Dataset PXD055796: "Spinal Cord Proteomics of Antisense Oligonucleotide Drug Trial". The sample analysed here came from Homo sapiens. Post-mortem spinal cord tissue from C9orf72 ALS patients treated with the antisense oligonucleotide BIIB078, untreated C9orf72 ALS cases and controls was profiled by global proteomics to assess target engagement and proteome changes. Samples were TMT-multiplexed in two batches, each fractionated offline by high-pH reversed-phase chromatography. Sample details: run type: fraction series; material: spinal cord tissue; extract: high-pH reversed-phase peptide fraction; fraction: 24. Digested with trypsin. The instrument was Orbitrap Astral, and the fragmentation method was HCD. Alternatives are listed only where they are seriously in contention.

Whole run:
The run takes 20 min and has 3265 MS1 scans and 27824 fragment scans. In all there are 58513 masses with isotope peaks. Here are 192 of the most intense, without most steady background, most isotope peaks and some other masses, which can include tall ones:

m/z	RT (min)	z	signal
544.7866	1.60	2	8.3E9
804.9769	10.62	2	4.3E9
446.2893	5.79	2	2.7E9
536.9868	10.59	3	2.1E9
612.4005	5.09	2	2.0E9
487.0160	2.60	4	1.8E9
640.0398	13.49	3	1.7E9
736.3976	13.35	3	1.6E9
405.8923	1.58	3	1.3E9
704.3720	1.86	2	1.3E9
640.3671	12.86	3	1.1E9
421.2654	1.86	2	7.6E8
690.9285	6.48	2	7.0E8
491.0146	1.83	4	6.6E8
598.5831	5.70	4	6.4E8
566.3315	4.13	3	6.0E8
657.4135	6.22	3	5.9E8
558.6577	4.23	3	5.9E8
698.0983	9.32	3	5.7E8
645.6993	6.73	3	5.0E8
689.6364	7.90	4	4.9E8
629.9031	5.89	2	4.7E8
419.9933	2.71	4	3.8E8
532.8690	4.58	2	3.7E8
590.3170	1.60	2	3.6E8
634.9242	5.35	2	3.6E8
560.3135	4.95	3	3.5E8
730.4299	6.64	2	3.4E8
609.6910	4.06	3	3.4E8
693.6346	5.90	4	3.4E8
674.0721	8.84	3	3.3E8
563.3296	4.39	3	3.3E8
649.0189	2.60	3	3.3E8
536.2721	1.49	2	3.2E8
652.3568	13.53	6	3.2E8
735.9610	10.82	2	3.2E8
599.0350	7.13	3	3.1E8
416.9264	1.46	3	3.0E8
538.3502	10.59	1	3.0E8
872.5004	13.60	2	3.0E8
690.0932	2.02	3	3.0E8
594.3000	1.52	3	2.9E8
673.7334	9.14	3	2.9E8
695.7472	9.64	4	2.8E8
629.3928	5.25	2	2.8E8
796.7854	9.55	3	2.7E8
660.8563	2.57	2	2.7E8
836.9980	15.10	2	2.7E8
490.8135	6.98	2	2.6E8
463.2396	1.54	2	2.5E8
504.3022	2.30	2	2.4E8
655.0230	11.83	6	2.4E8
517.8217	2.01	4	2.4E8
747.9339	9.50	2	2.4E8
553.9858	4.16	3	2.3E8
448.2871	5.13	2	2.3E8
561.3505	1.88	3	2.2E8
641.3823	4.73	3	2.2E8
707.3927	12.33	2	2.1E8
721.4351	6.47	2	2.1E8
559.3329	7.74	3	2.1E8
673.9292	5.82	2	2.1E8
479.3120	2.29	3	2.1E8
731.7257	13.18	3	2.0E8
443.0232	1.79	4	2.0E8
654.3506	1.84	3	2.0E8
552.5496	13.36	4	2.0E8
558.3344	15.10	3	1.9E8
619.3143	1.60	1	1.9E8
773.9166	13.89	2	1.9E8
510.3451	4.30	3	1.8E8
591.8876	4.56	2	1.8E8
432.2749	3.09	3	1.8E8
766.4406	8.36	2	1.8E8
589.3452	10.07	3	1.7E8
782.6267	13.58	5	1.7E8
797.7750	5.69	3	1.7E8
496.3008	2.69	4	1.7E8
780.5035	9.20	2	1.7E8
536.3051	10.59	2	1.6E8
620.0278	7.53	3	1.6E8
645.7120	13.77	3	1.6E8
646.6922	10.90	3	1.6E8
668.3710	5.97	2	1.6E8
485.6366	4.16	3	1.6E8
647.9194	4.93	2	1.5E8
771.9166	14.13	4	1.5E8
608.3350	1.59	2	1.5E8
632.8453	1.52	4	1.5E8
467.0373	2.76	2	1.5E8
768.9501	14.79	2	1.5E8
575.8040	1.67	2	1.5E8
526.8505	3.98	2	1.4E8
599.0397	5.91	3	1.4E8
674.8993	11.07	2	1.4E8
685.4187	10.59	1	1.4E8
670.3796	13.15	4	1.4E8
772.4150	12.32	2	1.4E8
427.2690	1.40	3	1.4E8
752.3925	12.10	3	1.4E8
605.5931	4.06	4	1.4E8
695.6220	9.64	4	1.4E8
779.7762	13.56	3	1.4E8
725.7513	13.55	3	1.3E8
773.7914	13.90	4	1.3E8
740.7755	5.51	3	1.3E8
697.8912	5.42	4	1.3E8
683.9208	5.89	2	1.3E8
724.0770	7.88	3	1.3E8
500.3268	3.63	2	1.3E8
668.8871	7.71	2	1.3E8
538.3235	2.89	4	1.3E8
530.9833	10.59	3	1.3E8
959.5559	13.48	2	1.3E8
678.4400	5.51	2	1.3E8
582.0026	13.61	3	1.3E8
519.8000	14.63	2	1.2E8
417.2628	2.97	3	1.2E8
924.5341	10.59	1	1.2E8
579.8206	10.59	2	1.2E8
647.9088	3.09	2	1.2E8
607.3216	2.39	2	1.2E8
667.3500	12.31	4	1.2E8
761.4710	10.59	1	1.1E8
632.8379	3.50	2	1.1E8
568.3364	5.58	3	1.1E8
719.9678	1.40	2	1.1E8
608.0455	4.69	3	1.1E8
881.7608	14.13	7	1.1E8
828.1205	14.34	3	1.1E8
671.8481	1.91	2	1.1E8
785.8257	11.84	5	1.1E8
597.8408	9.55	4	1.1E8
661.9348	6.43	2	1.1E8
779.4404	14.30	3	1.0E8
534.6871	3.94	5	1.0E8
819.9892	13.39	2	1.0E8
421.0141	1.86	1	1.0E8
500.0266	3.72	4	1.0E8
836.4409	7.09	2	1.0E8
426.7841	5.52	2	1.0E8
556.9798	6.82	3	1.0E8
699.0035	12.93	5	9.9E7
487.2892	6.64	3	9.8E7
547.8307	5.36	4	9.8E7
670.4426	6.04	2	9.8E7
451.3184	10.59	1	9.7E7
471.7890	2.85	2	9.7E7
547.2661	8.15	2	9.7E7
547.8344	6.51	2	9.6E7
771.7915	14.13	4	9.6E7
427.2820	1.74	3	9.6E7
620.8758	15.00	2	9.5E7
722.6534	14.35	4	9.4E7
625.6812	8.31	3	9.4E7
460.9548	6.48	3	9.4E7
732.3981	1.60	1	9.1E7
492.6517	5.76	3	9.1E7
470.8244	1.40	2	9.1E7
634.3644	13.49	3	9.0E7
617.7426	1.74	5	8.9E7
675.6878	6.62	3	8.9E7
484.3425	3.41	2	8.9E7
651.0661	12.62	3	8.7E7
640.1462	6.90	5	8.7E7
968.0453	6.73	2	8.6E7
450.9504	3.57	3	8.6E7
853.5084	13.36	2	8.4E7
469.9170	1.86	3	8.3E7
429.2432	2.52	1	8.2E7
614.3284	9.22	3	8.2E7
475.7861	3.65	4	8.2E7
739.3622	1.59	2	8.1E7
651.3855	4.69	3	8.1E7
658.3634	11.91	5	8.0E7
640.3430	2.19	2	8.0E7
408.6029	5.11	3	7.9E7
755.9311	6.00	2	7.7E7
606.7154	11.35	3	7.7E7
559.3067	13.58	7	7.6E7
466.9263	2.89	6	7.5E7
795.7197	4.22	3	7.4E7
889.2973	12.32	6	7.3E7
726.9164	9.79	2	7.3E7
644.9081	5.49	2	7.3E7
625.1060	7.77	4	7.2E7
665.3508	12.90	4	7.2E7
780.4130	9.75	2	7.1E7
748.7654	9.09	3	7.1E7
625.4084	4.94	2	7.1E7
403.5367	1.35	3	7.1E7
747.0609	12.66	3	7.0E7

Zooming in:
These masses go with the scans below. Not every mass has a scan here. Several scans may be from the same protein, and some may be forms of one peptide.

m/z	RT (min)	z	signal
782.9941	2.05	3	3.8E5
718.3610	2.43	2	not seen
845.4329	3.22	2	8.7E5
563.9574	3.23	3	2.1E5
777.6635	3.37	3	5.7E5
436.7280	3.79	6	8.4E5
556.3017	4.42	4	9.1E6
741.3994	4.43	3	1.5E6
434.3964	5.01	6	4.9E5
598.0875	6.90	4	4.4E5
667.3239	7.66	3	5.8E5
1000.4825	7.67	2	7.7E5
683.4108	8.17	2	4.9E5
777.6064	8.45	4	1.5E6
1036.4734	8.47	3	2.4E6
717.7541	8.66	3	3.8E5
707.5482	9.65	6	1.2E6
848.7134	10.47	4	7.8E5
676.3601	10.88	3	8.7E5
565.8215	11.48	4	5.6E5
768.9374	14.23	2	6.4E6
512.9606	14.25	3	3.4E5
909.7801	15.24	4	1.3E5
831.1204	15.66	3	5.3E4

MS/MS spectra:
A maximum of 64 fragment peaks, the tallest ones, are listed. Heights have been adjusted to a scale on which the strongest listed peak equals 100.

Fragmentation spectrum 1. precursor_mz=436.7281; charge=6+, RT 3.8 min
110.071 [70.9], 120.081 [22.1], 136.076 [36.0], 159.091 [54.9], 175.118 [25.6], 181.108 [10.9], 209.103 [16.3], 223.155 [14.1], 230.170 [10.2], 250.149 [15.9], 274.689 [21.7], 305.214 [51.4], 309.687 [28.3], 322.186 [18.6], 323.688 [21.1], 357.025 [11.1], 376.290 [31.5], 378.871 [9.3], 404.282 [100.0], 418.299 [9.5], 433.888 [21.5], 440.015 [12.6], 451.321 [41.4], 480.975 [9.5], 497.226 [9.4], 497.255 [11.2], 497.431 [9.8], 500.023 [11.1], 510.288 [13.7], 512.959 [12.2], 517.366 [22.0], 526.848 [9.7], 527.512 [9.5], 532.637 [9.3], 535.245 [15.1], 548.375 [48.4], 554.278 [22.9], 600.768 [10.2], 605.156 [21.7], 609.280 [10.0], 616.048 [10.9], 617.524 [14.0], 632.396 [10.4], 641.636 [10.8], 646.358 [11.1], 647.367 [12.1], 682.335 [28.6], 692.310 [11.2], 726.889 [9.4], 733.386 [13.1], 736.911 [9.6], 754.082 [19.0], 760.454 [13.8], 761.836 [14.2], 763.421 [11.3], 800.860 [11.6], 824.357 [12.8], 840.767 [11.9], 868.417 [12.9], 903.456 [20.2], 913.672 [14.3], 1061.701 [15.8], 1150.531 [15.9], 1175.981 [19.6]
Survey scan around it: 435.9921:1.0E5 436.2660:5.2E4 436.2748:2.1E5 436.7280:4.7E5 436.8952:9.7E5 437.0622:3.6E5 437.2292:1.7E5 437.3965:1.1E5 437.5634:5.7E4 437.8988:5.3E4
Possible identities:
- [TMTpro]-VILAHIHYM[Oxidation]PDHWQGNAHR, 90%
Source protein: Autophagy-related protein 9A (ATG9A, Q7Z3C6)
Peak assignments: imm(H) = 110.071; imm(Y) = 136.076; imm(W) = 159.091; y1 = 175.118; intact tag = 305.214; int(LAH) = 322.186; a1 = 376.290; b1 = 404.282; p-NH3(6+) = 433.888; y4 = 497.255; b2 = 517.366; y5 = 554.278; y10-NH3(2+) = 600.768; y10(2+) = 609.280; y6 = 682.335; y7 = 868.417

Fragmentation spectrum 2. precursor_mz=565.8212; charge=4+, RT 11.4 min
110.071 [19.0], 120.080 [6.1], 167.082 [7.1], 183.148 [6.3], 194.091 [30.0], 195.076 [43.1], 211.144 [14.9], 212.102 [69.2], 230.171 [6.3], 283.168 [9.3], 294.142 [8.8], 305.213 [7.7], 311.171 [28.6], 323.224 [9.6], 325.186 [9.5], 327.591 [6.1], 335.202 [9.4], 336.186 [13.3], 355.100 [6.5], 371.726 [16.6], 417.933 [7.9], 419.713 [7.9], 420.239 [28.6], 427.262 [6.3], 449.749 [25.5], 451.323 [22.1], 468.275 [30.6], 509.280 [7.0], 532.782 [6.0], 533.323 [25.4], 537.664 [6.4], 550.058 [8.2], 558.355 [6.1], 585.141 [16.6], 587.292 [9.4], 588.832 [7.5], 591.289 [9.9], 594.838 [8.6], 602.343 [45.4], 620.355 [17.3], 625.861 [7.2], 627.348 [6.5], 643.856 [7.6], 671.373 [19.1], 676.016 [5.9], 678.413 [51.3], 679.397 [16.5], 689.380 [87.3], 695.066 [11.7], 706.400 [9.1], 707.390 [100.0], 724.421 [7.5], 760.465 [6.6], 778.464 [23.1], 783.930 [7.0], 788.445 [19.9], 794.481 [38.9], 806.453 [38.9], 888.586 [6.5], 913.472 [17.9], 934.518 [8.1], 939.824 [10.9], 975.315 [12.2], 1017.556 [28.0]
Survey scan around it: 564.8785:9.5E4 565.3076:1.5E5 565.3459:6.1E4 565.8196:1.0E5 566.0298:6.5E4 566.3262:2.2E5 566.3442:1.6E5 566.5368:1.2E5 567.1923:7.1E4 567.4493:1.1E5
Possible identities: no confident match

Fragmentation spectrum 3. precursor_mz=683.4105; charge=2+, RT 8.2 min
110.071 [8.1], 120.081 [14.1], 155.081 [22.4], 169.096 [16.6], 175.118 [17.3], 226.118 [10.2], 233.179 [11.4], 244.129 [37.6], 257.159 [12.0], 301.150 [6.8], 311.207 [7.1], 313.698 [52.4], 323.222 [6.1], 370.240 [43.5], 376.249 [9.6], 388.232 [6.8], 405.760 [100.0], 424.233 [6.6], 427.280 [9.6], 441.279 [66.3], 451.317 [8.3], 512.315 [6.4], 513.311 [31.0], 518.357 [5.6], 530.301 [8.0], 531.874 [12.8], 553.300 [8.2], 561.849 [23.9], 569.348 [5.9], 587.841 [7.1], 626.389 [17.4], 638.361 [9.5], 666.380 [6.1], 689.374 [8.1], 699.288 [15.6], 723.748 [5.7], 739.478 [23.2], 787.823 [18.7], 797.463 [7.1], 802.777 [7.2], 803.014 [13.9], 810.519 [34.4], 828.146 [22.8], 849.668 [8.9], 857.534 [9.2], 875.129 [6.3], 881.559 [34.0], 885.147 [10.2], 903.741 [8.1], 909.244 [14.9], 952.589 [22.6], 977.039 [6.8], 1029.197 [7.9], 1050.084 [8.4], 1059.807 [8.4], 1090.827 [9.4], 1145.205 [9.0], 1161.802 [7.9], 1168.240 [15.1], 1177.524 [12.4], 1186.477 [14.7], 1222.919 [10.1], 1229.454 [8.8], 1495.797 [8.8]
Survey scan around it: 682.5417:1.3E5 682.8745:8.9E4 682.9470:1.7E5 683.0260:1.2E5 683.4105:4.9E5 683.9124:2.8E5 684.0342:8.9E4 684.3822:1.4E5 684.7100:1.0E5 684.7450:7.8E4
Possible identities:
- [TMTpro]-AHLLAAALGPAG, 99%
Source protein: Kelch repeat and BTB domain-containing protein 11 (KBTBD11, O94819)
Peak assignments: imm(H) = 110.071; y3-H2O = 226.118; y3 = 244.129; y4 = 301.150; b1 = 376.249; b6(2+) = 441.279; b2 = 513.311; b9(2+) = 561.849; b3 = 626.389; b4 = 739.478; b5 = 810.519; b6 = 881.559; b7 = 952.589

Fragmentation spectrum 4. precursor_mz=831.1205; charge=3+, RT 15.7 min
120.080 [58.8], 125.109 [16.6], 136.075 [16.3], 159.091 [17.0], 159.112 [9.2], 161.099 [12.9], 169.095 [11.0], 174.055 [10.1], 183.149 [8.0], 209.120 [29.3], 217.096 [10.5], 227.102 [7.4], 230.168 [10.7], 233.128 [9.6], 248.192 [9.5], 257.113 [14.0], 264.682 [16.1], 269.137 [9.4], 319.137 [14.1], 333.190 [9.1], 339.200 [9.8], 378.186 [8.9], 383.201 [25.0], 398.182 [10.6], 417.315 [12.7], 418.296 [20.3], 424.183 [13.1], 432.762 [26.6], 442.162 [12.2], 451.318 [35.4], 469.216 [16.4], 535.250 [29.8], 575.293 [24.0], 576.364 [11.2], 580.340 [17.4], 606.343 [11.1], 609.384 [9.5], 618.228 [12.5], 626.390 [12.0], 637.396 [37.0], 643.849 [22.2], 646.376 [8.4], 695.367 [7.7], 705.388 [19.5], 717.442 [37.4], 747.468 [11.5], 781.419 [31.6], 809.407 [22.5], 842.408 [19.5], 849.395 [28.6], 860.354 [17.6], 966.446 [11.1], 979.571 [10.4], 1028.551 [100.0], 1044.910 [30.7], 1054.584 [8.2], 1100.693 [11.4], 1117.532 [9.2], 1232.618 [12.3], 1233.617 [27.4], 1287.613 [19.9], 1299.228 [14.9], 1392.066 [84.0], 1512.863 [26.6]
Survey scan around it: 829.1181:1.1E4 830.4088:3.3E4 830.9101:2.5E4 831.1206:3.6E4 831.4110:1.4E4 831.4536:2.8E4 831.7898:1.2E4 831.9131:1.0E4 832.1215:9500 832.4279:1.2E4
Possible identities:
- [TMTpro]-LGELFNPYYDPLQWK[TMTpro], 90%
Source protein: Secretogranin-1 (CHGB, P05060)
Peak assignments: imm(F) = 120.080; imm(Y) = 136.075; imm(W) = 159.091; b1 = 418.296; y1 = 451.318; a3 = 576.364; y2 = 637.396; b4 = 717.442

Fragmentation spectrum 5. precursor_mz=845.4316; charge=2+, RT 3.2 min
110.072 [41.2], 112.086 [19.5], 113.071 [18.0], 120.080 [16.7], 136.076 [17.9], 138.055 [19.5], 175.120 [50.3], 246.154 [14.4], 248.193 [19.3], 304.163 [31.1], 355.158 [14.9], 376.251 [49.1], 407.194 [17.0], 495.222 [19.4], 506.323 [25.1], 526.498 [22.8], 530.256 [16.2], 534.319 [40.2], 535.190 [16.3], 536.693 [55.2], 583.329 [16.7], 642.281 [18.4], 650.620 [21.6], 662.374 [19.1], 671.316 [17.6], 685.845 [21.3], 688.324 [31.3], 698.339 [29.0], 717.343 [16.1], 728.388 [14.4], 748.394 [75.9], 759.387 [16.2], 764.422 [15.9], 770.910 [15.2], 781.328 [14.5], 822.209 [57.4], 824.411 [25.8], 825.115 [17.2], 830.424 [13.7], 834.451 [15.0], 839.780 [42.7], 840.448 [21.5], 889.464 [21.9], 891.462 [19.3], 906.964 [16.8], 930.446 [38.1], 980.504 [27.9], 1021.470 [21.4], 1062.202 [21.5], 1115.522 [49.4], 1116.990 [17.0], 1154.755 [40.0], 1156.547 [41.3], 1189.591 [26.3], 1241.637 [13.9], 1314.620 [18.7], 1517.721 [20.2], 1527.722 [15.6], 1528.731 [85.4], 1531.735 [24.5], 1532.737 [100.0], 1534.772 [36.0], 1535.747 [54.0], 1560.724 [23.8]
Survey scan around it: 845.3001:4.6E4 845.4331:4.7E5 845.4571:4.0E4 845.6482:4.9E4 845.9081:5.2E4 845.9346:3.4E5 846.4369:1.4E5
Possible identities:
- [TMTpro]-AASPEELASPEER, 99%
Source protein: Kelch repeat and BTB domain-containing protein 11 (KBTBD11, O94819)
Peak assignments: imm(R-NH3) = 112.086; y1 = 175.120; y2 = 304.163; b1 = 376.251; a3 = 506.323; y4 = 530.256; b3 = 534.319; y6 = 688.324; b6 = 889.464; y8 = 930.446; y10 = 1156.547; y12 = 1314.620

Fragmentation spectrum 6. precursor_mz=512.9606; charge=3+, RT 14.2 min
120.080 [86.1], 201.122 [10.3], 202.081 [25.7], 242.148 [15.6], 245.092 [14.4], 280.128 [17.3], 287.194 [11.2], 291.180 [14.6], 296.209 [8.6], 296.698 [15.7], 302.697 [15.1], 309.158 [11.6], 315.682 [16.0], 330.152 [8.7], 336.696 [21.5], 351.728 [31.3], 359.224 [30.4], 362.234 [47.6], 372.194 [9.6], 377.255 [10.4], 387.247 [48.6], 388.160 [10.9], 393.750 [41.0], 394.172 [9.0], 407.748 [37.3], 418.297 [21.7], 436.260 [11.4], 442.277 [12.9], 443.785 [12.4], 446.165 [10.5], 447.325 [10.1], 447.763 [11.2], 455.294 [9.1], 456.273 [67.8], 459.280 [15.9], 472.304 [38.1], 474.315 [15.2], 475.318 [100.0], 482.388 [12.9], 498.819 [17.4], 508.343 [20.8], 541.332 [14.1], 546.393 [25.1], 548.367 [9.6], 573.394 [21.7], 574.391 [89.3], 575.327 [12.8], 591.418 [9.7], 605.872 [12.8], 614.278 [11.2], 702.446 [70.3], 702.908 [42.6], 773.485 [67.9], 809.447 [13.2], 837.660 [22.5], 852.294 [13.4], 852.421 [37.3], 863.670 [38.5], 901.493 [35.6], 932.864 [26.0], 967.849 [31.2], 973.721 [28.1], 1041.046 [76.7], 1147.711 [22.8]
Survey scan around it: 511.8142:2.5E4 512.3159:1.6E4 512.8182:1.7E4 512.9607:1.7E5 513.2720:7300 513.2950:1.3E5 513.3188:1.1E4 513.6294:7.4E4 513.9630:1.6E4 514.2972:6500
Possible identities:
- [TMTpro]-GLVQALGLSNFN, 99%
Source protein: Aldo-keto reductase family 1 member A1 (AKR1A1, P14550)
Peak assignments: imm(F) = 120.080; int(ALG) = 242.148; y2 = 280.128; b1 = 362.234; y3 = 394.172; a2 = 447.325; b2 = 475.318; a3 = 546.393; b3 = 574.391; b4 = 702.446; b5 = 773.485

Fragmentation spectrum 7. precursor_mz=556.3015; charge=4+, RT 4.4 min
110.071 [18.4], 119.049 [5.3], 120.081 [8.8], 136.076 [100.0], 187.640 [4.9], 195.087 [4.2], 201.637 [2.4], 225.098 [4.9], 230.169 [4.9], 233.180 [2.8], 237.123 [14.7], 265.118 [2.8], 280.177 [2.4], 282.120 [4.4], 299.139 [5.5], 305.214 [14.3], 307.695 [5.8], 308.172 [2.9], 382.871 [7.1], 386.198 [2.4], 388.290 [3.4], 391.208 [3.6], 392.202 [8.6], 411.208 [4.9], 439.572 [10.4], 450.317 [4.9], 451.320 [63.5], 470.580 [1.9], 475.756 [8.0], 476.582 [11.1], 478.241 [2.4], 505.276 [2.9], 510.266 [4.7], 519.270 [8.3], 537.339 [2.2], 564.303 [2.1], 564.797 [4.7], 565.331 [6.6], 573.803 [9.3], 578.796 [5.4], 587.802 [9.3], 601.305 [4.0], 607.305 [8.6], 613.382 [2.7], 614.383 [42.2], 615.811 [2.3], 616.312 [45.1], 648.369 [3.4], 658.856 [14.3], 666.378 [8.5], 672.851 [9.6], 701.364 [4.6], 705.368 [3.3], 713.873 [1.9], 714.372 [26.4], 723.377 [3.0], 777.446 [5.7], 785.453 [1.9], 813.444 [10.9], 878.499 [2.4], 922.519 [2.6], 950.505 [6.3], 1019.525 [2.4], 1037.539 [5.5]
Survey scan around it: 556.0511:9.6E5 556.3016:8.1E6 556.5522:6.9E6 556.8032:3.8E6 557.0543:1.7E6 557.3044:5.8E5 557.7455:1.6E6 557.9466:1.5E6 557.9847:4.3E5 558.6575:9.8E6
Possible identities:
- [TMTpro]-PYTFHSHGITYYK[TMTpro], 99%
Source protein: Ceruloplasmin (CP, P00450)
Peak assignments: imm(H) = 110.071; imm(F) = 120.081; imm(Y) = 136.076; int(HG) = 195.087; int(HS) = 225.098; int(YT-CO) = 237.123; int(YT) = 265.118; int(SHG) = 282.120; intact tag = 305.214; y2(2+) = 307.695; int(HGI) = 308.172; b7(3+) = 392.202; b8(3+) = 411.208; y1 = 451.320; b5(2+) = 475.756; b6-H2O(2+) = 510.266; b6(2+) = 519.270; a2 = 537.339; b2 = 565.331; b7-H2O(2+) = 578.796; b7(2+) = 587.802; b8-H2O(2+) = 607.305; y2 = 614.383; b8(2+) = 616.312; b3-H2O = 648.369; b3 = 666.378; b9(2+) = 672.851; b10-H2O(2+) = 714.372; b10(2+) = 723.377; y3 = 777.446; a4 = 785.453; b4 = 813.444; y4 = 878.499; b5 = 950.505; b6-H2O = 1019.525; b6 = 1037.539

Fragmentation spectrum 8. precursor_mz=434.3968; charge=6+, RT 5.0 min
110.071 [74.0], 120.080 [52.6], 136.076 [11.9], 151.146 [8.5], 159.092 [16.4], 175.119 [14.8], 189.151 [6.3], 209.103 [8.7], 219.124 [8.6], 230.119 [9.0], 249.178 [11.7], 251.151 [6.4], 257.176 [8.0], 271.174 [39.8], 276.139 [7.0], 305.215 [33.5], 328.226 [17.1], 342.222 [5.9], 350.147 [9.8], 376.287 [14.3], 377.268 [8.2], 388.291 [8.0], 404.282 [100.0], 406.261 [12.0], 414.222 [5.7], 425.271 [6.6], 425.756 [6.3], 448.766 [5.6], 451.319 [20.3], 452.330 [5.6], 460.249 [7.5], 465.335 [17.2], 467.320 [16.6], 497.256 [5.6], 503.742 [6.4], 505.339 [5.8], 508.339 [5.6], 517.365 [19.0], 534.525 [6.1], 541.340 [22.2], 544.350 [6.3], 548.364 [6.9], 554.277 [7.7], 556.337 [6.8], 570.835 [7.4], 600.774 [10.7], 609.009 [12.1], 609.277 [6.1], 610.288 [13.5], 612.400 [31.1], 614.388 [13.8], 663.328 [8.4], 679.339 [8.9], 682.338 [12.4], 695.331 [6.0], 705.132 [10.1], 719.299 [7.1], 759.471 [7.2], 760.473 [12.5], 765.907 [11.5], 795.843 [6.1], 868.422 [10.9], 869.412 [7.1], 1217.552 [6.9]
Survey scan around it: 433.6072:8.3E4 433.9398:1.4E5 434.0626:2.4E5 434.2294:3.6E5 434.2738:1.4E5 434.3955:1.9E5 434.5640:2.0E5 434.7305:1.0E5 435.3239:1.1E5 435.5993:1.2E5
Possible identities:
- [TMTpro]-VILAHIHYMPDHWQGNAHR at M+2, 90%
Source protein: Autophagy-related protein 9A (ATG9A, Q7Z3C6)
Peak assignments: imm(H) = 110.071; imm(Y) = 136.076; imm(W) = 159.092; y1 = 175.119; intact tag = 305.215; int(PDH) = 350.147; a1 = 376.287; b1 = 404.282; y4 = 497.256; b2 = 517.365; y5 = 554.277; y10-NH3(2+) = 600.774; y10(2+) = 609.277; y6 = 682.338; y7 = 868.422; y10 = 1217.552

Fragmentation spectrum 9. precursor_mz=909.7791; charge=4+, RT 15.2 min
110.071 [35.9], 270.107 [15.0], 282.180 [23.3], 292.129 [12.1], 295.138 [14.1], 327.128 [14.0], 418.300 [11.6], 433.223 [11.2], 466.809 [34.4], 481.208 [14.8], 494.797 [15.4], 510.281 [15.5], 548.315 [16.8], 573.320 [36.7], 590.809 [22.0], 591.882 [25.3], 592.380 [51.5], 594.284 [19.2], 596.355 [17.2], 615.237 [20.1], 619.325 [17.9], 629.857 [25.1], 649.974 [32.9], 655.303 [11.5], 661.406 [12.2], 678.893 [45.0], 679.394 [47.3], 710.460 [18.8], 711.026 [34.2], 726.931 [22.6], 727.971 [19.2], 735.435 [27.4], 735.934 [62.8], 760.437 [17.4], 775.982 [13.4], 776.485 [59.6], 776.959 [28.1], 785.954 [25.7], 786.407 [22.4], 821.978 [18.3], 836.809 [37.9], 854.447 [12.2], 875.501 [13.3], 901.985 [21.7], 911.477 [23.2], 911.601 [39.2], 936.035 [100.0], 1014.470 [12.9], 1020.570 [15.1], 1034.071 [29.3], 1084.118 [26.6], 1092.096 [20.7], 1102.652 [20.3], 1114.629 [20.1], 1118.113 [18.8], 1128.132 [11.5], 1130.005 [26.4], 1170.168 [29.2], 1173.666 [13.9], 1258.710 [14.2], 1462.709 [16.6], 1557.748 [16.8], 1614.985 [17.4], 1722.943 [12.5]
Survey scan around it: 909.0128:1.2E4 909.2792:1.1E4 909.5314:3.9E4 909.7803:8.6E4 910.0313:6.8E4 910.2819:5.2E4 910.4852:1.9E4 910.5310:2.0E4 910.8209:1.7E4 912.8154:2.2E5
Possible identities:
- [TMTpro]-EREPSLQ[Deamidated]LVLTALDGGTPALSASLPIHIK[TMTpro], 60%
- another sequence or form, 40%
Source protein: Protocadherin gamma-C3 (PCDHGC3, Q9UN70), if the peptide is right
Peak assignments: imm(H) = 110.071; b7(2+) = 573.320; y8(2+) = 591.882; b8(2+) = 629.857; b9(2+) = 679.394; b10-H2O(2+) = 726.931; b10(2+) = 735.934; y20(3+) = 760.437; y12(2+) = 775.982; b12(2+) = 821.978; y5 = 911.601; b14(2+) = 936.035; b18(2+) = 1092.096; b8 = 1258.710

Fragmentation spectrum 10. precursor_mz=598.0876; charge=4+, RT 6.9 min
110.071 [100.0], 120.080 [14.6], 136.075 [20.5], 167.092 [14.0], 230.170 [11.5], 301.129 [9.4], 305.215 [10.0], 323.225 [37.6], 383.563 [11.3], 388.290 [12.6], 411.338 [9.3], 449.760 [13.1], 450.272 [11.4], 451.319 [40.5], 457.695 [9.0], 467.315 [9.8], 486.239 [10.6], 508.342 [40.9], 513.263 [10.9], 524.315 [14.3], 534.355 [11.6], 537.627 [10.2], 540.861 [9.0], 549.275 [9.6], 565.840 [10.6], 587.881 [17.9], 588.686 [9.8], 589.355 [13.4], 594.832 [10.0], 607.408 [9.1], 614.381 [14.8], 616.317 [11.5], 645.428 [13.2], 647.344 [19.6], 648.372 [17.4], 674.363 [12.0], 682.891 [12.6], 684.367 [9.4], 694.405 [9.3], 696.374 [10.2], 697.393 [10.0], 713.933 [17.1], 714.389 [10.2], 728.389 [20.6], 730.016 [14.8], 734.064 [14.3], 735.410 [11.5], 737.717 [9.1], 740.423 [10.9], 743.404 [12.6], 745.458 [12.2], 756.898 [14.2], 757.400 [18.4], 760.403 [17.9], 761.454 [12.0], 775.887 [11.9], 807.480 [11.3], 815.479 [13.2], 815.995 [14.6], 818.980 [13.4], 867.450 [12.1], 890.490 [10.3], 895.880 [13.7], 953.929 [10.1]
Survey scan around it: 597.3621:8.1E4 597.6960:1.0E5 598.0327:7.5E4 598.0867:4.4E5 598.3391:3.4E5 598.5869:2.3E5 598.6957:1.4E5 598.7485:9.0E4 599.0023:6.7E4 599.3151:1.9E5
Possible identities:
- [TMTpro]-QRPYVVTFC[Carbamidomethyl]GVNGVGK[TMTpro], 90%
Source protein: Signal recognition particle receptor subunit alpha (SRPRA, P08240)
Peak assignments: imm(F) = 120.080; imm(Y) = 136.075; intact tag = 305.215; y1 = 451.319; y2 = 508.342; b6(2+) = 524.315; y3 = 607.408; b8(2+) = 648.372; b9(2+) = 728.389; b10(2+) = 756.898; b10(2+)+i = 757.400

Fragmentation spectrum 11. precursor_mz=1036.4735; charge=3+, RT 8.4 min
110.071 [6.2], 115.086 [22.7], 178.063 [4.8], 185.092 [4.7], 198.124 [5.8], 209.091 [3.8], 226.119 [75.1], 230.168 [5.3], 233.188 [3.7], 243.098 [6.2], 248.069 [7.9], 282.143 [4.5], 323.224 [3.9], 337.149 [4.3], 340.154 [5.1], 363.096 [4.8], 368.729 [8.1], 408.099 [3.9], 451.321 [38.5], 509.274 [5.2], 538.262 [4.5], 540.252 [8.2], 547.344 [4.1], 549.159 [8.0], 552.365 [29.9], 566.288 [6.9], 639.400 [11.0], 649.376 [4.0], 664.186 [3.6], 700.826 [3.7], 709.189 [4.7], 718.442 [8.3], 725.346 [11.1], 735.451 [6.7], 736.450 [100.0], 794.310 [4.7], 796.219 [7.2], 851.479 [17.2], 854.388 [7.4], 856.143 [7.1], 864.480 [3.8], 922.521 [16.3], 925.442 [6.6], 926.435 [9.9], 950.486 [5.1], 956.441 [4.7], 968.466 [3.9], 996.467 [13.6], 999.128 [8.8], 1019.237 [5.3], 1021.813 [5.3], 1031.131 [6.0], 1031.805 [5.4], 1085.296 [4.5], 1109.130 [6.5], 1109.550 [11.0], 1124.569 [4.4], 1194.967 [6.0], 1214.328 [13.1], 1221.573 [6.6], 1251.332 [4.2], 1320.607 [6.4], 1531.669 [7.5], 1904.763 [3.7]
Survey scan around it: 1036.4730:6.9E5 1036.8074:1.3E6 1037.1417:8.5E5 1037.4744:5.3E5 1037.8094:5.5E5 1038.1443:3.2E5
Possible identities:
- [Acetyl]-AEPQPPSGGLTDEAALSC[Carbamidomethyl]C[Carbamidomethyl]SDADPSTK[TMTpro], 90%
Source protein: Lactoylglutathione lyase (GLO1, Q04760)
Peak assignments: b2 = 243.098; int(PPS) = 282.143; b3 = 340.154; int(C[Carbamidomethyl]SD) = 363.096; y4(2+) = 368.729; int(SC[Carbamidomethyl]C[Carbamidomethyl]) = 408.099; y1 = 451.321; int(PPSGGL) = 509.274; y2 = 552.365; y3 = 639.400; y4-H2O = 718.442; y4 = 736.450; y5 = 851.479; y6 = 922.521; y8 = 1124.569; y23(2+) = 1320.607; y11 = 1531.669

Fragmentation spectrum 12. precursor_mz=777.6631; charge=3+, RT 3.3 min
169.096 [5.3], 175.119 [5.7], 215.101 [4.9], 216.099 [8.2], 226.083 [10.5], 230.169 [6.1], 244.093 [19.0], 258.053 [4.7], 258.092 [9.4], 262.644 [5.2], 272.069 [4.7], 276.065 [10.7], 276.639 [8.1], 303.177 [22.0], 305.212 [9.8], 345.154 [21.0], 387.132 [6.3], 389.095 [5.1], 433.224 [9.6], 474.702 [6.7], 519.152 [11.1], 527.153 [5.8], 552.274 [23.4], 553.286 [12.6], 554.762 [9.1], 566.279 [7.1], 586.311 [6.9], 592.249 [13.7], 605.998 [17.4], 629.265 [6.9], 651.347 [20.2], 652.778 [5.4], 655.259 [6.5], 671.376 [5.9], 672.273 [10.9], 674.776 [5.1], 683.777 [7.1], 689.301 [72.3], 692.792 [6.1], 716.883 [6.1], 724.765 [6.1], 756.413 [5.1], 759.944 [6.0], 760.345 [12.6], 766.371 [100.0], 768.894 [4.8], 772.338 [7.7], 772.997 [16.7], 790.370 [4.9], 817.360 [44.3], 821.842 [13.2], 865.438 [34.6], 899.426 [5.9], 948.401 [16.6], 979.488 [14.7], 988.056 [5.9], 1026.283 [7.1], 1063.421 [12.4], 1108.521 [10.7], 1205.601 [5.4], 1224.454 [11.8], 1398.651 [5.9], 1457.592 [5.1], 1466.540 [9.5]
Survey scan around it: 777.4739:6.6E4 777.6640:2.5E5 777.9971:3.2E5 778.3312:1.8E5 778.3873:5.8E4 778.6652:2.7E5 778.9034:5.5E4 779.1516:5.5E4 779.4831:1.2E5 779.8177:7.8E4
Possible identities:
- [TMTpro]-SC[Carbamidomethyl]VDVNEC[Carbamidomethyl]DMGAPC[Carbamidomethyl]EQR, 99%
Source protein: EGF-containing fibulin-like extracellular matrix protein 2 (EFEMP2, O95967)
Peak assignments: int(AP) = 169.096; y1 = 175.119; int(VD) = 215.101; int(NE-CO) = 216.099; int(NE-H2O) = 226.083; int(NE) = 244.093; int(PC[Carbamidomethyl]) = 258.092; int(C[Carbamidomethyl]D) = 276.065; y2 = 303.177; intact tag = 305.212; y5(2+) = 345.154; int(PC[Carbamidomethyl]E) = 387.132; y8(2+) = 474.702; int(NEC[Carbamidomethyl]D) = 519.152; b2 = 552.274; y4 = 592.249; b3 = 651.347; y5-NH3 = 672.273; y5 = 689.301; y12-H2O(2+) = 724.765; y6 = 760.345; b4 = 766.371; y7 = 817.360; b5 = 865.438; y8 = 948.401; b6 = 979.488; y9 = 1063.421; b7 = 1108.521; y12 = 1466.540

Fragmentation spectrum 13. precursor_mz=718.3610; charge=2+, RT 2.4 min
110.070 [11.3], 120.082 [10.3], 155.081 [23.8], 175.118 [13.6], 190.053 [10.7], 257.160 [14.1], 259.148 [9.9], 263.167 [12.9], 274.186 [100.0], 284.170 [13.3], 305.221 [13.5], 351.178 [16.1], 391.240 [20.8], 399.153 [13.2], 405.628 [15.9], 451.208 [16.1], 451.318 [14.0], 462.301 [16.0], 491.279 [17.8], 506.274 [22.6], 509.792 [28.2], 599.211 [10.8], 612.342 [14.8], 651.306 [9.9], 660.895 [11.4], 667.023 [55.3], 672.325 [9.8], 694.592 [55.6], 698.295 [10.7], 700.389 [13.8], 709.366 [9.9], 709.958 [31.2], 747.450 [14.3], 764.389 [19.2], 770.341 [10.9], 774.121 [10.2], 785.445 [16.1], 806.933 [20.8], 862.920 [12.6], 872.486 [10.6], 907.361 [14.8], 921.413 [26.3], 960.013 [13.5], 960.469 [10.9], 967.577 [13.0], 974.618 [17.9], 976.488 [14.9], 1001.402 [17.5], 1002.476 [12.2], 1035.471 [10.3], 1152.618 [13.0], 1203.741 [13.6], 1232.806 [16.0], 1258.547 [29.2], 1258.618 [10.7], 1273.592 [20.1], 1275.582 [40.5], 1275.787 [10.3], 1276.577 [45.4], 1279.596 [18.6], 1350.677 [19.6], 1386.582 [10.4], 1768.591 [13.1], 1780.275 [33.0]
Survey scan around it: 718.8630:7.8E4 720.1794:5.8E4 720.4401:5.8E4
Possible identities:
- [TMTpro]-EGC[Carbamidomethyl]IPEGDVR, 99%
Source protein: Adhesion G protein-coupled receptor L2 (ADGRL2, O95490)
Peak assignments: y1 = 175.118; y2-NH3 = 257.160; y2 = 274.186; b2 = 491.279; b3 = 651.306; y6 = 672.325; b4 = 764.389

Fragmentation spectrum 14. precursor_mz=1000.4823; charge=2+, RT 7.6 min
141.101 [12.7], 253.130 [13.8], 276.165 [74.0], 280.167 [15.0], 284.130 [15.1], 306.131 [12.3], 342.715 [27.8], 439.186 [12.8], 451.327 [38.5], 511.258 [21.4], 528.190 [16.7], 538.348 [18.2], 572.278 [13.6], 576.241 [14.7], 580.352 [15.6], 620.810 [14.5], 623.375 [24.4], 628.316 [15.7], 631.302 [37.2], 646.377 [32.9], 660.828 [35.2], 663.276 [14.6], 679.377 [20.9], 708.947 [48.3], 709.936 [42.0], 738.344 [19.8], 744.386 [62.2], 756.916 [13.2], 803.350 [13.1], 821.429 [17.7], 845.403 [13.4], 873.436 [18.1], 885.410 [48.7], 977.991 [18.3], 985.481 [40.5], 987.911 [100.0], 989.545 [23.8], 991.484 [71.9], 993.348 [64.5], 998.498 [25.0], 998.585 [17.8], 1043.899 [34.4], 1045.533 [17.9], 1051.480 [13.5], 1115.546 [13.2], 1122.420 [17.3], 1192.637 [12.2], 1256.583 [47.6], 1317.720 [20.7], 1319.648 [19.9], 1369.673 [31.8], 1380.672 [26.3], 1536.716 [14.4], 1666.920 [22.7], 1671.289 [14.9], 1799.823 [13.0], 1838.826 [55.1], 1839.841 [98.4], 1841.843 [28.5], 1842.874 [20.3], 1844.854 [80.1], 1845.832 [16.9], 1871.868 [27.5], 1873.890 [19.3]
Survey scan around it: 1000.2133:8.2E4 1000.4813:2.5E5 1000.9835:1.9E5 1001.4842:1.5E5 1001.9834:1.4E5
Possible identities:
- [TMTpro]-C[Carbamidomethyl]ESGFIEELPEETR, 99%
Source protein: E3 ubiquitin-protein ligase RNF126 (RNF126, Q9BV68)
Peak assignments: y2 = 276.165; y5 = 631.302; b4 = 738.344; y6 = 744.386; y7 = 873.436; b5 = 885.410; p-H2O(2+) = 991.484; b6 = 998.498; y9 = 1115.546; b8 = 1256.583; y11 = 1319.648; b9 = 1369.673

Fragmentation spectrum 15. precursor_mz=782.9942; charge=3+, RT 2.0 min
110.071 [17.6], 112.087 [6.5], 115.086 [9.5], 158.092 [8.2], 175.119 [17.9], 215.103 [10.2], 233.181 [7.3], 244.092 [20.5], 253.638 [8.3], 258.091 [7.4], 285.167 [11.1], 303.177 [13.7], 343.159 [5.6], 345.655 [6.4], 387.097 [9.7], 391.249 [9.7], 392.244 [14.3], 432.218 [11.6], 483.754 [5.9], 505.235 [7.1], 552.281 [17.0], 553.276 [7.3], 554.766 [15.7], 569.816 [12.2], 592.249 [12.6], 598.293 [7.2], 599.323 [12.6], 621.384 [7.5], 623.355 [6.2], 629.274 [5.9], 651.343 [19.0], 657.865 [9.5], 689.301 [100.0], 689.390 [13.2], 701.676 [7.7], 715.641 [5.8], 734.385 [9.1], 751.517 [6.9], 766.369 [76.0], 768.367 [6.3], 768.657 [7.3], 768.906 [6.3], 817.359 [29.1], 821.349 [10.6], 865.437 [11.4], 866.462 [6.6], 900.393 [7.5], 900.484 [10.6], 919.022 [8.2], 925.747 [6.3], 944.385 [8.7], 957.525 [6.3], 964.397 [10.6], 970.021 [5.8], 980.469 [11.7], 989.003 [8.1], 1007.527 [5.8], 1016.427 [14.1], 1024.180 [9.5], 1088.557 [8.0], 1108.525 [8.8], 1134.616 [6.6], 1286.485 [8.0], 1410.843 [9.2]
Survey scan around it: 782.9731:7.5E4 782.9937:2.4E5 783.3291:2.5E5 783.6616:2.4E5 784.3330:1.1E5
Against scan 12, this peptide measures about 15.99 Da heavier. Shared peaks include scan 12's b4, b5, b7, y1, y2, y4, y5 and y7. Shifted by that mass: scan 12's y8 to 964.397.
Possible identities:
- [TMTpro]-SC[Carbamidomethyl]VDVNEC[Carbamidomethyl]DM[Oxidation]GAPC[Carbamidomethyl]EQR, 99%
Source protein: EGF-containing fibulin-like extracellular matrix protein 2 (EFEMP2, O95967)
Peak assignments: imm(R-NH3) = 112.087; y1-NH3 = 158.092; y1 = 175.119; int(VD) = 215.103; int(NE) = 244.092; int(PC[Carbamidomethyl]) = 258.091; y2-H2O = 285.167; y2 = 303.177; int(VNE) = 343.159; b1 = 392.244; y3 = 432.218; b2 = 552.281; y4 = 592.249; a3 = 623.355; b3 = 651.343; y5 = 689.301; b4 = 766.369; y7 = 817.359; b5 = 865.437; y8-CH4SO = 900.393; y8 = 964.397; b7 = 1108.525

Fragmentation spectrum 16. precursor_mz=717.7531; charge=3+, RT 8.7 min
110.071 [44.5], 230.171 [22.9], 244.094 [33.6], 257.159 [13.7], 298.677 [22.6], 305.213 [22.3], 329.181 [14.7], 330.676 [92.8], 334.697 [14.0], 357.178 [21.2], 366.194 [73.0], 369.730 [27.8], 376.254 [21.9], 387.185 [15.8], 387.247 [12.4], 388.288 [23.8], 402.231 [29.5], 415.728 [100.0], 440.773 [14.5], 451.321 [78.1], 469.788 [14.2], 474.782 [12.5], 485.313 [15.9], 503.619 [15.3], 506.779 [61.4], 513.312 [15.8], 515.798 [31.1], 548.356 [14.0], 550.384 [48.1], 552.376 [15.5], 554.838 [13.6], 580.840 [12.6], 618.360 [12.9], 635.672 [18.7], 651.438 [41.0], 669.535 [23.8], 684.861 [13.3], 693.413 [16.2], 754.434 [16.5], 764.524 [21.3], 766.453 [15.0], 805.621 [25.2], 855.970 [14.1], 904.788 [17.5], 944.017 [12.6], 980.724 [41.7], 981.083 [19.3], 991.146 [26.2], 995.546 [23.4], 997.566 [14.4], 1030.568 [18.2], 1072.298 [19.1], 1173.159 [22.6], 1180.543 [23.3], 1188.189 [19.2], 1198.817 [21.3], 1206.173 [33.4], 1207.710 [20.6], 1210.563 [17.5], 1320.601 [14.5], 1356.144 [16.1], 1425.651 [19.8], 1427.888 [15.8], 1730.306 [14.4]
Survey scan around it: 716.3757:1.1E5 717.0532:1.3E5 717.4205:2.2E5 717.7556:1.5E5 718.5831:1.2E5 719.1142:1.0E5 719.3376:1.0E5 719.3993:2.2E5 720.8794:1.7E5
Possible identities:
- [TMTpro]-AHM[Oxidation]AVLSIQDLTVK[TMTpro] at M+1, 99%
Source protein: Junction-mediating and -regulatory protein (JMY, Q8N9B5)
Peak assignments: imm(H) = 110.071; int(QD) = 244.094; b2(2+) = 257.159; intact tag = 305.213; int(SIQ) = 329.181; b3(2+) = 330.676; int(IQD) = 357.178; b4(2+) = 366.194; b1 = 376.254; b5(2+) = 415.728; y1 = 451.321; a2 = 485.313; b7-H2O(2+) = 506.779; b2 = 513.312; y2 = 550.384; y3 = 651.438; b10-H2O(2+) = 684.861; y4 = 764.524; b5-CH4SO = 766.453; b7 = 1030.568; y8 = 1207.710

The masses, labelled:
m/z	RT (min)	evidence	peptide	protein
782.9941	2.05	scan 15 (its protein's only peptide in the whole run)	[TMTpro]-SC[Carbamidomethyl]VDVNEC[Carbamidomethyl]DM[Oxidation]GAPC[Carbamidomethyl]EQR	EFEMP2 (rests on one peptide)
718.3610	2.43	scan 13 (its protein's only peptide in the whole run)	[TMTpro]-EGC[Carbamidomethyl]IPEGDVR	ADGRL2 (rests on one peptide)
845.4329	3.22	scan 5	[TMTpro]-AASPEELASPEER	KBTBD11
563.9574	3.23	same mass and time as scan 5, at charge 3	[TMTpro]-AASPEELASPEER	KBTBD11
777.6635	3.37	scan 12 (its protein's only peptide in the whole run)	[TMTpro]-SC[Carbamidomethyl]VDVNEC[Carbamidomethyl]DMGAPC[Carbamidomethyl]EQR	EFEMP2 (rests on one peptide)
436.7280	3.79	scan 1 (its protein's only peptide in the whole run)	[TMTpro]-VILAHIHYM[Oxidation]PDHWQGNAHR	ATG9A (rests on one peptide)
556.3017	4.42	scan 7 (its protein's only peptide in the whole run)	[TMTpro]-PYTFHSHGITYYK[TMTpro]	CP (rests on one peptide)
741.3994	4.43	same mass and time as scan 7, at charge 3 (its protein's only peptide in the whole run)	[TMTpro]-PYTFHSHGITYYK[TMTpro]	CP (rests on one peptide)
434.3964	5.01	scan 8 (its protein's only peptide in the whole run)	[TMTpro]-VILAHIHYMPDHWQGNAHR at M+2	ATG9A (rests on one peptide)
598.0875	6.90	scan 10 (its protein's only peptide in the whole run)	[TMTpro]-QRPYVVTFC[Carbamidomethyl]GVNGVGK[TMTpro]	SRPRA (rests on one peptide)
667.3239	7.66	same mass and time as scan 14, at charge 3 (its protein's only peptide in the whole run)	[TMTpro]-C[Carbamidomethyl]ESGFIEELPEETR	RNF126 (rests on one peptide)
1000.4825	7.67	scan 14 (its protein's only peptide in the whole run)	[TMTpro]-C[Carbamidomethyl]ESGFIEELPEETR	RNF126 (rests on one peptide)
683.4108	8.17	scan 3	[TMTpro]-AHLLAAALGPAG	KBTBD11
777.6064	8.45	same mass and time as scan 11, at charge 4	[Acetyl]-AEPQPPSGGLTDEAALSC[Carbamidomethyl]C[Carbamidomethyl]SDADPSTK[TMTpro]	GLO1
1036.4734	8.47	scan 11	[Acetyl]-AEPQPPSGGLTDEAALSC[Carbamidomethyl]C[Carbamidomethyl]SDADPSTK[TMTpro]	GLO1
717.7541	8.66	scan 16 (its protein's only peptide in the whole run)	[TMTpro]-AHM[Oxidation]AVLSIQDLTVK[TMTpro] at M+1	JMY (rests on one peptide)
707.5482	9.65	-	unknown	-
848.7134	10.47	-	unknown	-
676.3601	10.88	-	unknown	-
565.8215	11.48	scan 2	unknown	-
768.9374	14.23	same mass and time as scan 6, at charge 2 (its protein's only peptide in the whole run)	[TMTpro]-GLVQALGLSNFN	AKR1A1 (rests on one peptide)
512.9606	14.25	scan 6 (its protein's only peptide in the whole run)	[TMTpro]-GLVQALGLSNFN	AKR1A1 (rests on one peptide)
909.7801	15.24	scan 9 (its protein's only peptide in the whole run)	[TMTpro]-EREPSLQ[Deamidated]LVLTALDGGTPALSASLPIHIK[TMTpro] (uncertain)	PCDHGC3, if the peptide is right (rests on one peptide)
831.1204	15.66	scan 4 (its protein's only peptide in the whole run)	[TMTpro]-LGELFNPYYDPLQWK[TMTpro]	CHGB (rests on one peptide)

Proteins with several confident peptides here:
- Scans 3 and 5: 2 peptides of Kelch repeat and BTB domain-containing protein 11 (KBTBD11, O94819). These scans cover residues 85-97 and 294-305 of its 623 residues.